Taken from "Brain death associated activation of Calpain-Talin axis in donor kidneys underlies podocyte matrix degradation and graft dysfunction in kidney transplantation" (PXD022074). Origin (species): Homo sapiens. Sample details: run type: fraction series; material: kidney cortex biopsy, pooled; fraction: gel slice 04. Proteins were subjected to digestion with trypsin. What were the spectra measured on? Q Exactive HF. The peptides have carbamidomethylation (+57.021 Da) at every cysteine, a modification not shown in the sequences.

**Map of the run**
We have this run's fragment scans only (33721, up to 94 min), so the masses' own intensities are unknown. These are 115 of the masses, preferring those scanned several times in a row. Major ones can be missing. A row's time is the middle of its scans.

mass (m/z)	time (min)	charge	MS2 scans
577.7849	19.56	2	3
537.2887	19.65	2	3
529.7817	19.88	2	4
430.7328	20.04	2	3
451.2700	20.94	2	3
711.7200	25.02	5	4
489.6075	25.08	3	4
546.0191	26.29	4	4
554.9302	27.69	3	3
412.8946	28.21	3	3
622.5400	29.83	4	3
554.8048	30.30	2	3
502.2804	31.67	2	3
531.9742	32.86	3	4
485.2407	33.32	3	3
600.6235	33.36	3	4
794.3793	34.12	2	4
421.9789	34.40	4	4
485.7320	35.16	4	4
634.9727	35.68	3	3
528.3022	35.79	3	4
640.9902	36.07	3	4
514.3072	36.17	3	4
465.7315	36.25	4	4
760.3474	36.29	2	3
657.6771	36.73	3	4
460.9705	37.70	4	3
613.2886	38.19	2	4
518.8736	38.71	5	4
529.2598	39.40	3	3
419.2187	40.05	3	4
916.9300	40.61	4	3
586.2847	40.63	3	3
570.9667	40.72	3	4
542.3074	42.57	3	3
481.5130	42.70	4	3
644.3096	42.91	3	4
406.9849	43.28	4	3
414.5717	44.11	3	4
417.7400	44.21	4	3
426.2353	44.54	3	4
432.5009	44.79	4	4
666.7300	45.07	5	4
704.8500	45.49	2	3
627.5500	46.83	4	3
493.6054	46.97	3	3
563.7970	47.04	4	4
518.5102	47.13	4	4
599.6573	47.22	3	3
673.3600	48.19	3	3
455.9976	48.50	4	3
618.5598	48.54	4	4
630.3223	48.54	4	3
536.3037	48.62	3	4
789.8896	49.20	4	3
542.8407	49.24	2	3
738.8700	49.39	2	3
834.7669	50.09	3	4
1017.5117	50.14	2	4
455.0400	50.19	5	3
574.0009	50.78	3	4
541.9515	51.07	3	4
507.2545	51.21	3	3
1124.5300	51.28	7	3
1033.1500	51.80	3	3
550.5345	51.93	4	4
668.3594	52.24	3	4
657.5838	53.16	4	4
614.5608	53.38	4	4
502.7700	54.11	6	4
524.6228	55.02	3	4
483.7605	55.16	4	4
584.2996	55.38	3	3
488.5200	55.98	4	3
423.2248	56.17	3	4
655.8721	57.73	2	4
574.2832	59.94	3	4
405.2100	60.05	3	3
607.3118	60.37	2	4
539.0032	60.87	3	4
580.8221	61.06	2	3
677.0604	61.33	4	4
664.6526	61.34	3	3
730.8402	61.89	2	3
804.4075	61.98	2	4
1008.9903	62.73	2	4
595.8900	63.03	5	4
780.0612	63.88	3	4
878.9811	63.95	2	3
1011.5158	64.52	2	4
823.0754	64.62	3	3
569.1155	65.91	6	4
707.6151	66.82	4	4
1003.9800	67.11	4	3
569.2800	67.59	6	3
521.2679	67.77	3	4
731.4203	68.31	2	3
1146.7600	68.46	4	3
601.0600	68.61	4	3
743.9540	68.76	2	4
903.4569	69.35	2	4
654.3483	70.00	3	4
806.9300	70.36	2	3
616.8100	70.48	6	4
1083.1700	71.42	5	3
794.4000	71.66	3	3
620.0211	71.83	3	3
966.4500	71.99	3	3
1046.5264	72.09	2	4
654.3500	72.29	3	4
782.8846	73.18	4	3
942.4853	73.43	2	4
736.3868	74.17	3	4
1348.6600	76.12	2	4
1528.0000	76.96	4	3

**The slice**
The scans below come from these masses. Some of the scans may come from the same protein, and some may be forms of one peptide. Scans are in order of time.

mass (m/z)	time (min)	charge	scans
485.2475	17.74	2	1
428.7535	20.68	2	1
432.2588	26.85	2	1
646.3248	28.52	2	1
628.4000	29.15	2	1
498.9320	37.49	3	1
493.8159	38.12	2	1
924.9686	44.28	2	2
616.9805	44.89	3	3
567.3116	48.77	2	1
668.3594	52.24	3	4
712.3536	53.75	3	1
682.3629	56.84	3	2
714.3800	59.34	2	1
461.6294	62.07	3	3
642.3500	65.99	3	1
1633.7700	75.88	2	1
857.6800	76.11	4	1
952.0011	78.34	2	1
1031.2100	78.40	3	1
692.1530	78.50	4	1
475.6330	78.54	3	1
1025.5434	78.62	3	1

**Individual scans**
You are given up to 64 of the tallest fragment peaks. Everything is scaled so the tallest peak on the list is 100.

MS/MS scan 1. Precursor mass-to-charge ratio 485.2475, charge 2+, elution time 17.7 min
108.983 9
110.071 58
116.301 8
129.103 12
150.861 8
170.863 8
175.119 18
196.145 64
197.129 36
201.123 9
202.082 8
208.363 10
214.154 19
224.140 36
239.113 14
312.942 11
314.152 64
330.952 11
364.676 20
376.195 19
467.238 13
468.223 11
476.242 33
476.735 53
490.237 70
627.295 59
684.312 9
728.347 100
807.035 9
What each peak is: 728.347 y6, 490.237 y4, 314.152 y5++, 627.295 y5, 110.071 immonium H, 476.735 precursor-NH3++, 224.140 b2-H2O, 476.242 precursor-H2O++, 364.676 y6++, 214.154 a2, 376.195 y3, 175.119 y1, 239.113 internal-TH, 202.082 internal-NS
Best match: QLTHNSNR, probability 99%

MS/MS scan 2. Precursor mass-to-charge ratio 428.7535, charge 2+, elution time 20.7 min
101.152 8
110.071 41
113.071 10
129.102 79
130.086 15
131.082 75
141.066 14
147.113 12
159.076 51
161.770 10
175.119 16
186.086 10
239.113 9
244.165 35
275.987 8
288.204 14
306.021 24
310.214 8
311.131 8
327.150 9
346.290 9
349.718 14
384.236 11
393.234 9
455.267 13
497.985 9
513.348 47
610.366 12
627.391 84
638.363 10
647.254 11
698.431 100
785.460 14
What each peak is: 698.431 y6, 627.391 y5, 129.102 y1-H2O, 131.082 a2, 159.076 b2, 513.348 y4, 244.165 y2, 130.086 y1-NH3, 141.066 b2-H2O, 785.460 y7, 349.718 y6++, 610.366 y5-NH3, 147.113 y1, 384.236 internal-NLR, 186.086 internal-AN, 393.234 y7++
Best match: ASANLRPK, probability 99%

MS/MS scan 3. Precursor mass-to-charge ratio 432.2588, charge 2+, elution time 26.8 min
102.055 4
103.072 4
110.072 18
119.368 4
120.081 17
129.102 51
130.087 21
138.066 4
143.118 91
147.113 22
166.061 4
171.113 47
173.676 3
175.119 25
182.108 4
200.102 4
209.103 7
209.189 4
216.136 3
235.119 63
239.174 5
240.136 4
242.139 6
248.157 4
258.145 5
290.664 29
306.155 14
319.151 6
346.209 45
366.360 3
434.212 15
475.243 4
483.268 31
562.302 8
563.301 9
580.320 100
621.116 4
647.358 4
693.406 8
What each peak is: 580.320 y5, 143.118 a2, 235.119 internal-PH, 129.102 y1-H2O, 171.113 b2, 346.209 y3, 483.268 y4, 290.664 y5++, 147.113 y1, 130.087 y1-NH3, 110.072 immonium H, 434.212 internal-PHAQ, 306.155 internal-PHA, 693.406 y6, 209.103 internal-HA, 242.139 y4++, 258.145 y2-NH3, 200.102 internal-AQ
Best match: GLLPHAQK, probability 99%

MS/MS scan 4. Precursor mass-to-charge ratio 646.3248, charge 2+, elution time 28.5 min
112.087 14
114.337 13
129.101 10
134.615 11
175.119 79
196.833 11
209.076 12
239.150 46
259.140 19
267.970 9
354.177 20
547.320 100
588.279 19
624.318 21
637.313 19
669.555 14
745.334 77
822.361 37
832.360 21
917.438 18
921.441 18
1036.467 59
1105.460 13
What each peak is: 547.320 y5, 175.119 y1, 745.334 b6, 1036.467 y9, 239.150 b2-NH3, 822.361 y7, 832.360 b7, 354.177 b3-NH3, 259.140 y2-NH3, 588.279 y10-NH3++, 637.313 precursor-H2O++, 921.441 y8, 112.087 immonium R-NH3
Best match: VRDVCDSIATR, probability 99%

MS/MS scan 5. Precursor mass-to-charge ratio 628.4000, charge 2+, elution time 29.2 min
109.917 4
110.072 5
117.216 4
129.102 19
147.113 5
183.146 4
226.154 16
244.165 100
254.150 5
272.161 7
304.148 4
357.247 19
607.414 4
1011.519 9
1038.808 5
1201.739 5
What each peak is: 244.165 y2, 129.102 y1-H2O, 357.247 y3, 226.154 y2-H2O, 147.113 y1
Best match: KSLLGRPFLPK, probability 80%; else something else, probability 20%

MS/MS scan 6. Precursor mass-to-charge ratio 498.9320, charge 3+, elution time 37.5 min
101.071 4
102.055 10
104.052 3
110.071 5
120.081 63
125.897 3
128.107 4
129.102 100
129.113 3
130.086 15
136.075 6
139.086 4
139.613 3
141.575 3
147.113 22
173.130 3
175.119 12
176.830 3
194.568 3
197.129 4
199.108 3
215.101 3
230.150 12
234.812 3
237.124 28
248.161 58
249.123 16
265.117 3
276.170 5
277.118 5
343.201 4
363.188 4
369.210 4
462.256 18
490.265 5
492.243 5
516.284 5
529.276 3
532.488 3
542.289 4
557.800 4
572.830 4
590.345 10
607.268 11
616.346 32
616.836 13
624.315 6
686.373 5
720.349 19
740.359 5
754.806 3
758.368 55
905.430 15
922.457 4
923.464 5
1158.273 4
What each peak is: 129.102 y1-H2O, 120.081 immonium F, 248.161 y2, 758.368 b6, 147.113 y1, 462.256 y4, 130.086 y1-NH3, 905.430 b7, 230.150 y2-H2O, 102.055 immonium E, 590.345 y5, 624.315 b10++, 740.359 b6-H2O, 490.265 internal-DFKV, 492.243 internal-TDFK, 276.170 internal-FK, 369.210 y6++, 363.188 y3, 557.800 b9-H2O++, 128.107 a1, 542.289 b4, 129.113 immonium R, 215.101 internal-VD
Best match: (ac)-IRETTDFKVDTK, probability 85%; else something else, probability 15%

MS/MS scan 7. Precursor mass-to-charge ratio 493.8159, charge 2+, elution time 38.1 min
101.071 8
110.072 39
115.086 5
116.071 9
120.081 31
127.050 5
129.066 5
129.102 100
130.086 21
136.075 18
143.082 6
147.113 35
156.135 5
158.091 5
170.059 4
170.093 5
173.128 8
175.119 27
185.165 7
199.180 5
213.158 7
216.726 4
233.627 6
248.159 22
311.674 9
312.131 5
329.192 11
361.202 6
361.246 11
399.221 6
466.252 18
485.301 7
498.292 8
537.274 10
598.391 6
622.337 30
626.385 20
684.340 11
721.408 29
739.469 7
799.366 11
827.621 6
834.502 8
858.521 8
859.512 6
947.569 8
What each peak is: 129.102 y1-H2O, 147.113 y1, 248.159 y2, 130.086 y1-NH3, 626.385 b6, 361.246 y3, 858.521 y8, 485.301 precursor-NH3++, 739.469 b7, 399.221 internal-GDLL, 598.391 a6
Best match: KGDLLVLTK, probability 99%

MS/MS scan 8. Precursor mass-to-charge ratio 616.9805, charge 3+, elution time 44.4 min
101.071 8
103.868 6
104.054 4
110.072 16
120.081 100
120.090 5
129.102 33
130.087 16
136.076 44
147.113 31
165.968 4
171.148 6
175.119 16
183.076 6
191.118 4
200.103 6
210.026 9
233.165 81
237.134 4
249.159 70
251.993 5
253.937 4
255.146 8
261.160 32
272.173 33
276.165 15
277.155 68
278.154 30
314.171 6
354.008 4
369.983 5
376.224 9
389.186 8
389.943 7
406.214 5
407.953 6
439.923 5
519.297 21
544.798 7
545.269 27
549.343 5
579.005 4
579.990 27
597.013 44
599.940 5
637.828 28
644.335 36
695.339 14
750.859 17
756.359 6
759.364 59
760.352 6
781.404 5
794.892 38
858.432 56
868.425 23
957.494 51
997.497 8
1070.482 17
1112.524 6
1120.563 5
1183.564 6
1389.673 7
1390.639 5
What each peak is: 120.081 immonium F, 233.165 a2, 759.364 y13++, 794.892 y14++, 129.102 y1-H2O, 261.160 b2, 147.113 y1, 278.154 y2, 637.828 y11++, 868.425 y15++, 519.297 y4, 750.859 y13-NH3++, 130.087 y1-NH3, 695.339 y12++, 101.071 immonium Q, 389.186 y3-NH3, 544.798 y9++, 1389.673 y12, 200.103 internal-AQ, 406.214 y3, 104.054 immonium M
Best match: IFAQDGEGQRIDIQMK, probability 99%

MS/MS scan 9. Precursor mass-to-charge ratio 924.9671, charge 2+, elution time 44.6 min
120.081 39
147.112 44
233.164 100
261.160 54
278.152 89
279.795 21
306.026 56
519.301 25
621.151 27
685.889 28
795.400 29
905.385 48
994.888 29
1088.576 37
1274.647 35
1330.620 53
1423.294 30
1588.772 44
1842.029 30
The same neutral mass as scan 8, in a different charge state and at about the same time. Shared peaks include that scan's b2, y1, y2 and y4.
What each peak is: 233.164 a2, 278.152 y2, 261.160 b2, 1330.620 b12, 147.112 y1, 1588.772 y14, 120.081 immonium F, 1088.576 y9, 1274.647 y11, 519.301 y4
Best match: IFAQDGEGQRIDIQMK, probability 90%

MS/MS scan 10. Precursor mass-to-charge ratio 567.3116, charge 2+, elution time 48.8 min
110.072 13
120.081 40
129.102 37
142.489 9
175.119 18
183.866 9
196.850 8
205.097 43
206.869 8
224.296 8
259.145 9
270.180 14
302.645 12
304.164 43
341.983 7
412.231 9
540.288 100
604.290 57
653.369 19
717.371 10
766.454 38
What each peak is: 540.288 y5-CH4SO, 604.290 y5, 205.097 b2, 304.164 b3, 120.081 immonium F, 766.454 y7-CH4SO, 653.369 y6-CH4SO, 175.119 y1, 270.180 internal-GVL, 302.645 y5++, 717.371 y6
Best match: FGVLLPNAM(ox)R, probability 99%

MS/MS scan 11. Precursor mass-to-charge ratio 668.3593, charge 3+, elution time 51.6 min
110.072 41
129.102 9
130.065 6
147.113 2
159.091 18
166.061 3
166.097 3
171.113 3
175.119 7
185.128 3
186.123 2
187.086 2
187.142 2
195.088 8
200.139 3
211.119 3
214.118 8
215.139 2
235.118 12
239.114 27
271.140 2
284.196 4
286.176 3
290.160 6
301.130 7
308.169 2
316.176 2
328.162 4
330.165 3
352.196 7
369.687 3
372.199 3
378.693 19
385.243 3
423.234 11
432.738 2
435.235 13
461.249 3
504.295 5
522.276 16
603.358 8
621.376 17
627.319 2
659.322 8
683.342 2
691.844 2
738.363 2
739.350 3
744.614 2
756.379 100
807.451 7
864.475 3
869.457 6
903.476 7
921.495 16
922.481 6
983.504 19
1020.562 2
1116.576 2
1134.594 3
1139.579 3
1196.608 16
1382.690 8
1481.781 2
What each peak is: 756.379 y6, 110.072 immonium H, 239.114 b2, 378.693 y6++, 983.504 y8, 159.091 immonium W, 621.376 b6, 1196.608 y11, 522.276 y4, 921.495 b9, 435.235 y3, 235.118 internal-PH, 423.234 b4, 603.358 b6-H2O, 659.322 y5, 214.118 internal-VN, 1382.690 y12, 903.476 b9-H2O, 175.119 y1, 807.451 b7, 352.196 b3, 301.130 internal-WGG, 869.457 y7, 504.295 b5-H2O, 284.196 internal-IAV, 328.162 internal-GGVN, 330.165 y5++, 185.128 internal-IA, 864.475 b8, 211.119 a2, 739.350 y6-NH3, 369.687 y6-H2O++, 1134.594 b11, 1139.579 y10, 461.249 b9++, 286.176 internal-TIA, 385.243 internal-TIAV, 171.113 internal-AV, 215.139 internal-TI, 1116.576 b11-H2O, 271.140 internal-GVN, 186.123 internal-VN-CO, 1481.781 b14, 432.738 b8++, 187.142 internal-TI-CO, 683.342 y12-NH3++, 738.363 y6-H2O, 1020.562 b10, 691.844 y12++
Best match: HTIAVVWGGVNIPHSPYR, probability 99%

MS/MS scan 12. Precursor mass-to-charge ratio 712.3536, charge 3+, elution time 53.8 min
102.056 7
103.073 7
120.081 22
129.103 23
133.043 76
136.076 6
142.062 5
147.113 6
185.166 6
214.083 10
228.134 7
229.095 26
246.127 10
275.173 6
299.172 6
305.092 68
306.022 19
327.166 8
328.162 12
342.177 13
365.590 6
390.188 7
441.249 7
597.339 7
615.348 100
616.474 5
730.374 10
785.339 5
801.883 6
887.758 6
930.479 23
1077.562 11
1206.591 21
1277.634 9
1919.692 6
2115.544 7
What each peak is: 615.348 y6, 133.043 immonium C(cam), 305.092 b3, 229.095 internal-NN, 129.103 y1-H2O, 930.479 y9, 120.081 immonium F, 1206.591 y11, 342.177 internal-NNL, 328.162 internal-VNN, 1077.562 y10, 730.374 y7, 1277.634 y12, 597.339 y6-H2O, 102.056 immonium E, 441.249 internal-IVNN, 228.134 internal-NL, 299.172 y6-H2O++, 147.113 y1, 275.173 y3
Best match: SGCIVNNLAEFTVDPKDAGK, probability 90%

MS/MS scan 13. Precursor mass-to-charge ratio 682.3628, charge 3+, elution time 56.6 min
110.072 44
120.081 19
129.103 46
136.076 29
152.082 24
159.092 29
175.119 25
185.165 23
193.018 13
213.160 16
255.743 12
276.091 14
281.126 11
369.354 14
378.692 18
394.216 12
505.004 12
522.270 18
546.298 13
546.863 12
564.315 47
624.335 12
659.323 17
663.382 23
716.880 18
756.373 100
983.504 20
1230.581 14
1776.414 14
Relative to scan 11, this peptide measures about 42.01 Da heavier. The peaks in common include scan 11's y1, y4, y5, y6, y6++ and y8. Moved by the same mass: scan 11's b2 to 281.126, b3 to 394.216, b6 to 663.382.
What each peak is: 756.373 y6, 564.315 b5, 110.072 immonium H, 159.092 immonium W, 136.076 immonium Y, 175.119 y1, 152.082 a1, 663.382 b6, 983.504 y8, 522.270 y4, 378.692 y6++, 659.323 y5, 546.298 b5-H2O, 394.216 b3, 281.126 b2
Best match: (ac)-HTIAVVWGGVNIPHSPYR, probability 85%; else something else, probability 15%

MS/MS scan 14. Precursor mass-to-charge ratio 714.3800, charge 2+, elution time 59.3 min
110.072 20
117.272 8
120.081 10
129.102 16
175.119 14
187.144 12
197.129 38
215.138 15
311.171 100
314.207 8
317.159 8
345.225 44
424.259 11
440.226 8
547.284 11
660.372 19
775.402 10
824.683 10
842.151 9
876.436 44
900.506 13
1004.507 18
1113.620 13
What each peak is: 311.171 b3, 876.436 y8, 345.225 y3, 197.129 b2, 660.372 y6, 1004.507 y9, 175.119 y1, 547.284 y5, 424.259 b4, 775.402 y7
Best match: (+26)-IGNLQTDLSDGLR, probability 85%; else something else, probability 15%

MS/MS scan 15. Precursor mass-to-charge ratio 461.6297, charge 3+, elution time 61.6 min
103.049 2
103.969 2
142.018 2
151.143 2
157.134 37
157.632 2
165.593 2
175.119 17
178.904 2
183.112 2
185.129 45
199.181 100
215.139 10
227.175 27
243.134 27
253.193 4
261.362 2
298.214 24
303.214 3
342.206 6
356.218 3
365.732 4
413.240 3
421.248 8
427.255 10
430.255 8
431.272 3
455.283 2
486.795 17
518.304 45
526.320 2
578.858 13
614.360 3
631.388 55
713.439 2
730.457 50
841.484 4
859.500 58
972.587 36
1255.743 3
What each peak is: 199.181 a2, 859.500 y7, 631.388 y5, 730.457 y6, 185.129 internal-IA, 518.304 y4, 157.134 internal-IA-CO, 972.587 y8, 227.175 b2, 243.134 internal-LE, 298.214 b3, 486.795 y8++, 175.119 y1, 578.858 y10++, 215.139 internal-LE-CO, 427.255 internal-ALLE, 421.248 y7-H2O++, 430.255 y7++, 365.732 y6++, 841.484 y7-H2O, 356.218 internal-LLE, 303.214 y2, 431.272 y3, 614.360 y5-NH3, 455.283 internal-LLEV
Best match: LIALLEVLSQKR, probability 99%

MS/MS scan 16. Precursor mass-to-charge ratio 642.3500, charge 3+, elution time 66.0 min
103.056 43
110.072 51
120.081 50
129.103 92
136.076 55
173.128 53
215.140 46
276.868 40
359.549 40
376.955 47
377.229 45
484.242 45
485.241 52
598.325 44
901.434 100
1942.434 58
What each peak is: 901.434 b8, 129.103 y1-H2O, 136.076 immonium Y, 485.241 b4, 484.242 y4, 598.325 b5
Best match: NRDVLSTDILTLVYSSK picked at isotope +1, probability 90%

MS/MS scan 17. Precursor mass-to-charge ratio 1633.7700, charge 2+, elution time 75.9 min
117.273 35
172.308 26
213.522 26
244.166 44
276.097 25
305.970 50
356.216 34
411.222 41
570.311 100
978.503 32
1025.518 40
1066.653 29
What each peak is: 570.311 b5, 244.166 y2, 1025.518 y9, 356.216 b3
Best match: LLEVDLDTVPMAEEPEEDVDGLAEYTFPK picked at isotope +2, probability 60%; else something else, probability 40%

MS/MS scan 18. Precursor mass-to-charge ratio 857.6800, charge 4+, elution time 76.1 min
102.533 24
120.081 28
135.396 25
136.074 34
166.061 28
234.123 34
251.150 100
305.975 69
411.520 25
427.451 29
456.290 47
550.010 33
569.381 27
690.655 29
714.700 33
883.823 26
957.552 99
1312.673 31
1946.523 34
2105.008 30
What each peak is: 251.150 b2, 957.552 y9, 456.290 y4, 136.074 immonium Y, 120.081 immonium F, 569.381 y5
Best match: LHTLEEFSYEFFRAPEKDMVSMAVLPLAR picked at isotope +1, probability 60%; else something else, probability 40%

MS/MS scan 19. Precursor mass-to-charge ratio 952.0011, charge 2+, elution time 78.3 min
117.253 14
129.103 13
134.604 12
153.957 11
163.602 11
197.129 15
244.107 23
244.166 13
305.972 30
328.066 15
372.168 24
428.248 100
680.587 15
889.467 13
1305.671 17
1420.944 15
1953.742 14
What each peak is: 428.248 y4, 372.168 b3, 244.107 b2, 1305.671 y11, 129.103 y1-H2O
Best match: GWQLLWLCTGLFPPSK, probability 90%

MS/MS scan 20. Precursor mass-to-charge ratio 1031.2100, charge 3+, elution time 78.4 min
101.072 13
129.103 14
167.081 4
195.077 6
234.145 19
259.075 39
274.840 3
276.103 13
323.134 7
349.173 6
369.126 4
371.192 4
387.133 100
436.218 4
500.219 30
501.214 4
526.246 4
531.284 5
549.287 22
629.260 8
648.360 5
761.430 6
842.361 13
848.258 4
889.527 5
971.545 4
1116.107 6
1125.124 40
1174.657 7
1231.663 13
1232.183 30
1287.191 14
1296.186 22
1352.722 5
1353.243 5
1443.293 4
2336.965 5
What each peak is: 1125.124 y20++, 1296.186 y23++, 549.287 y5, 234.145 y2, 129.103 y1-H2O, 1287.191 y23-H2O++, 101.072 a1, 1231.663 y22++, 1174.657 y21++, 1116.107 y20-H2O++, 349.173 y3, 761.430 y7, 889.527 y8, 648.360 y6, 531.284 y5-H2O, 1352.722 y24++, 371.192 internal-QLE
Best match: QMQLENVSVALEFLDRESIKLVSIDSK, probability 90%

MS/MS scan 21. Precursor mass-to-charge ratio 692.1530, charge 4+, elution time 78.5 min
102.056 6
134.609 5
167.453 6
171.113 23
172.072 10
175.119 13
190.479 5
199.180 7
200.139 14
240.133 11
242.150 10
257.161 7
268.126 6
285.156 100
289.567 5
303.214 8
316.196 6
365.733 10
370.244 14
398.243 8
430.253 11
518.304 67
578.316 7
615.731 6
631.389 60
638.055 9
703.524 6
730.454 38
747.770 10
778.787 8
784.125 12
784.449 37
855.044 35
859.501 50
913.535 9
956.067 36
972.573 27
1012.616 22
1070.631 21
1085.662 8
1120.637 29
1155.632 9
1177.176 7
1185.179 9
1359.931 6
Relative to scan 15, the neutral mass is about 1382.72 Da heavier. The peaks in common include that scan's y2, y4, y5, y6, y6++, y7, y7++ and y8.
What each peak is: 285.156 b3, 518.304 y4, 631.389 y5, 859.501 y7, 730.454 y6, 956.067 y17++, 855.044 y15++, 972.573 y8, 171.113 b2, 1012.616 y18++, 370.244 a4, 175.119 y1, 430.253 y7++, 365.733 y6++, 172.072 internal-GN, 242.150 internal-LQ, 398.243 b4, 1085.662 y9, 303.214 y2, 257.161 a3, 102.056 immonium E, 316.196 y5++, 268.126 b3-NH3
Best match: IGNLQTDLSDGLRLIALLEVLSQKR, probability 99%

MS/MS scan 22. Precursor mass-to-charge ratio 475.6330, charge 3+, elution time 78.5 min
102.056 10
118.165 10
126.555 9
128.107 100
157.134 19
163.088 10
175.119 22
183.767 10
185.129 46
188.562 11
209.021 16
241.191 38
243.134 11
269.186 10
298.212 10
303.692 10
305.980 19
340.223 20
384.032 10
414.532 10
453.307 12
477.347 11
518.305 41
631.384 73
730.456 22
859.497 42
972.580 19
Against scan 15, this peptide measures about 42.01 Da heavier. The peaks in common include scan 15's y1, y4, y5, y6, y7 and y8. Shifted by that mass: that scan's b2 to 269.186, b3 to 340.223.
What each peak is: 128.107 a1, 631.384 y5, 185.129 internal-IA, 859.497 y7, 518.305 y4, 241.191 a2, 175.119 y1, 730.456 y6, 340.223 b3, 972.580 y8, 157.134 internal-IA-CO, 453.307 b4, 243.134 internal-LE, 102.056 immonium E, 269.186 b2, 298.212 internal-IAL
Best match: (ac)-LIALLEVLSQKR, probability 85%; else something else, probability 15%

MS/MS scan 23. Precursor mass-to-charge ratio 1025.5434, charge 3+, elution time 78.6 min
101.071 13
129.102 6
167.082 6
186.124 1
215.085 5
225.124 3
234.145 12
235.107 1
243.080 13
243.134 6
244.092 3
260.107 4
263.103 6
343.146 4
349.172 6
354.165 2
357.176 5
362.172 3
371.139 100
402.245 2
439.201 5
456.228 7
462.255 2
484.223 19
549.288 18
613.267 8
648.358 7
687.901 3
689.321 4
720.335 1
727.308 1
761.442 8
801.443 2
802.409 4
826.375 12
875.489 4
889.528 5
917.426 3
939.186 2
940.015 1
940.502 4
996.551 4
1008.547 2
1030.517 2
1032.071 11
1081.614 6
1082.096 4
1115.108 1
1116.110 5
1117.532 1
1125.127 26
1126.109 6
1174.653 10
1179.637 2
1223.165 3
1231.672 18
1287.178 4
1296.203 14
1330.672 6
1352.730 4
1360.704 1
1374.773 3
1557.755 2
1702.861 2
Against scan 20, the neutral mass is about 17.00 Da lighter. Recurring here: that scan's y6, y7, y8, y20++, y21++, y22++, y23++ and y24++.
What each peak is: 371.139 b3, 1125.127 y20++, 484.223 b4, 1231.672 y22++, 549.288 y5, 1296.203 y23++, 101.071 immonium Q, 243.080 b2, 826.375 b7, 234.145 y2, 1032.071 y18++, 1174.653 y21++, 613.267 b5, 761.442 y7, 648.358 y6, 456.228 a4, 1081.614 y19++, 129.102 y1-H2O, 349.172 y3, 243.134 internal-LE, 215.085 a2, 889.528 y8, 1116.110 y20-H2O++, 357.176 internal-LEN, 260.107 internal-MQ, 1352.730 y24++, 343.146 a3, 875.489 y15++, 1287.178 y23-H2O++, 996.551 y17++, 225.124 internal-LE-H2O, 1223.165 y22-NH3++, 687.901 y12++, 244.092 internal-EN, 462.255 y4, 940.015 y16++, 727.308 b6
Best match: (pyro)-QMQLENVSVALEFLDRESIKLVSIDSK, probability 99%

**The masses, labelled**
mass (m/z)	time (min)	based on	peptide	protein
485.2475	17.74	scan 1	QLTHNSNR	MYO7B
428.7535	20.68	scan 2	ASANLRPK	GTF3C1
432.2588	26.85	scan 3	GLLPHAQK	MYO7B
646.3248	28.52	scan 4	VRDVCDSIATR	MYO7B
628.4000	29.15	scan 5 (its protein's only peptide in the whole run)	KSLLGRPFLPK (uncertain)	PRICKLE2, if the peptide is right (rests on one peptide)
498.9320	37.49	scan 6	(ac)-IRETTDFKVDTK	FLNB
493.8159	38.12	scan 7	KGDLLVLTK	MYO7B
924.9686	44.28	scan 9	IFAQDGEGQRIDIQMK	FLNB
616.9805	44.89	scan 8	IFAQDGEGQRIDIQMK	FLNB
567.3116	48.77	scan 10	FGVLLPNAM(ox)R	MYO7B
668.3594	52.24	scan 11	HTIAVVWGGVNIPHSPYR	FLNB
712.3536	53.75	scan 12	SGCIVNNLAEFTVDPKDAGK	FLNB
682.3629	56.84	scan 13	(ac)-HTIAVVWGGVNIPHSPYR	FLNB
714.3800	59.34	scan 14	(+26)-IGNLQTDLSDGLR	FLNB
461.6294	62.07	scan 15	LIALLEVLSQKR	FLNB (or a close relative)
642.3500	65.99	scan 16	NRDVLSTDILTLVYSSK picked at isotope +1	MYO7B
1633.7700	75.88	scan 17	LLEVDLDTVPMAEEPEEDVDGLAEYTFPK picked at isotope +2 (uncertain)	MYO7B, if the peptide is right
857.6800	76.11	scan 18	LHTLEEFSYEFFRAPEKDMVSMAVLPLAR picked at isotope +1 (uncertain)	MYO7B, if the peptide is right
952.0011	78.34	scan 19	GWQLLWLCTGLFPPSK	MYO7B
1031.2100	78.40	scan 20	QMQLENVSVALEFLDRESIKLVSIDSK	FLNB (or a close relative)
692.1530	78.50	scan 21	IGNLQTDLSDGLRLIALLEVLSQKR	FLNB
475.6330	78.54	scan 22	(ac)-LIALLEVLSQKR	FLNB (or a close relative)
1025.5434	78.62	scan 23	(pyro)-QMQLENVSVALEFLDRESIKLVSIDSK	FLNB (or a close relative)

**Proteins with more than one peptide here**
- Scans 1, 3, 4, 7, 10, 16 and 19: 7 peptides of Unconventional myosin-VIIb (MYO7B, Q6PIF6). These scans cover residues 569-585, 704-713, 1525-1533, 1717-1724, 1730-1753 and 1821-1831 of its 2116 residues. Scans 17 and 18 may belong here too.
- Scans 6, 8, 9, 11, 12, 13, 14, 15, 20, 21, 22 and 23: 8 peptides of Filamin-B (FLNB, O75369). These scans cover residues 37-61, 74-100, 469-480, 658-677, 682-697 and 716-733 of its 2602 residues. 2 of the peptides could also come from a close relative.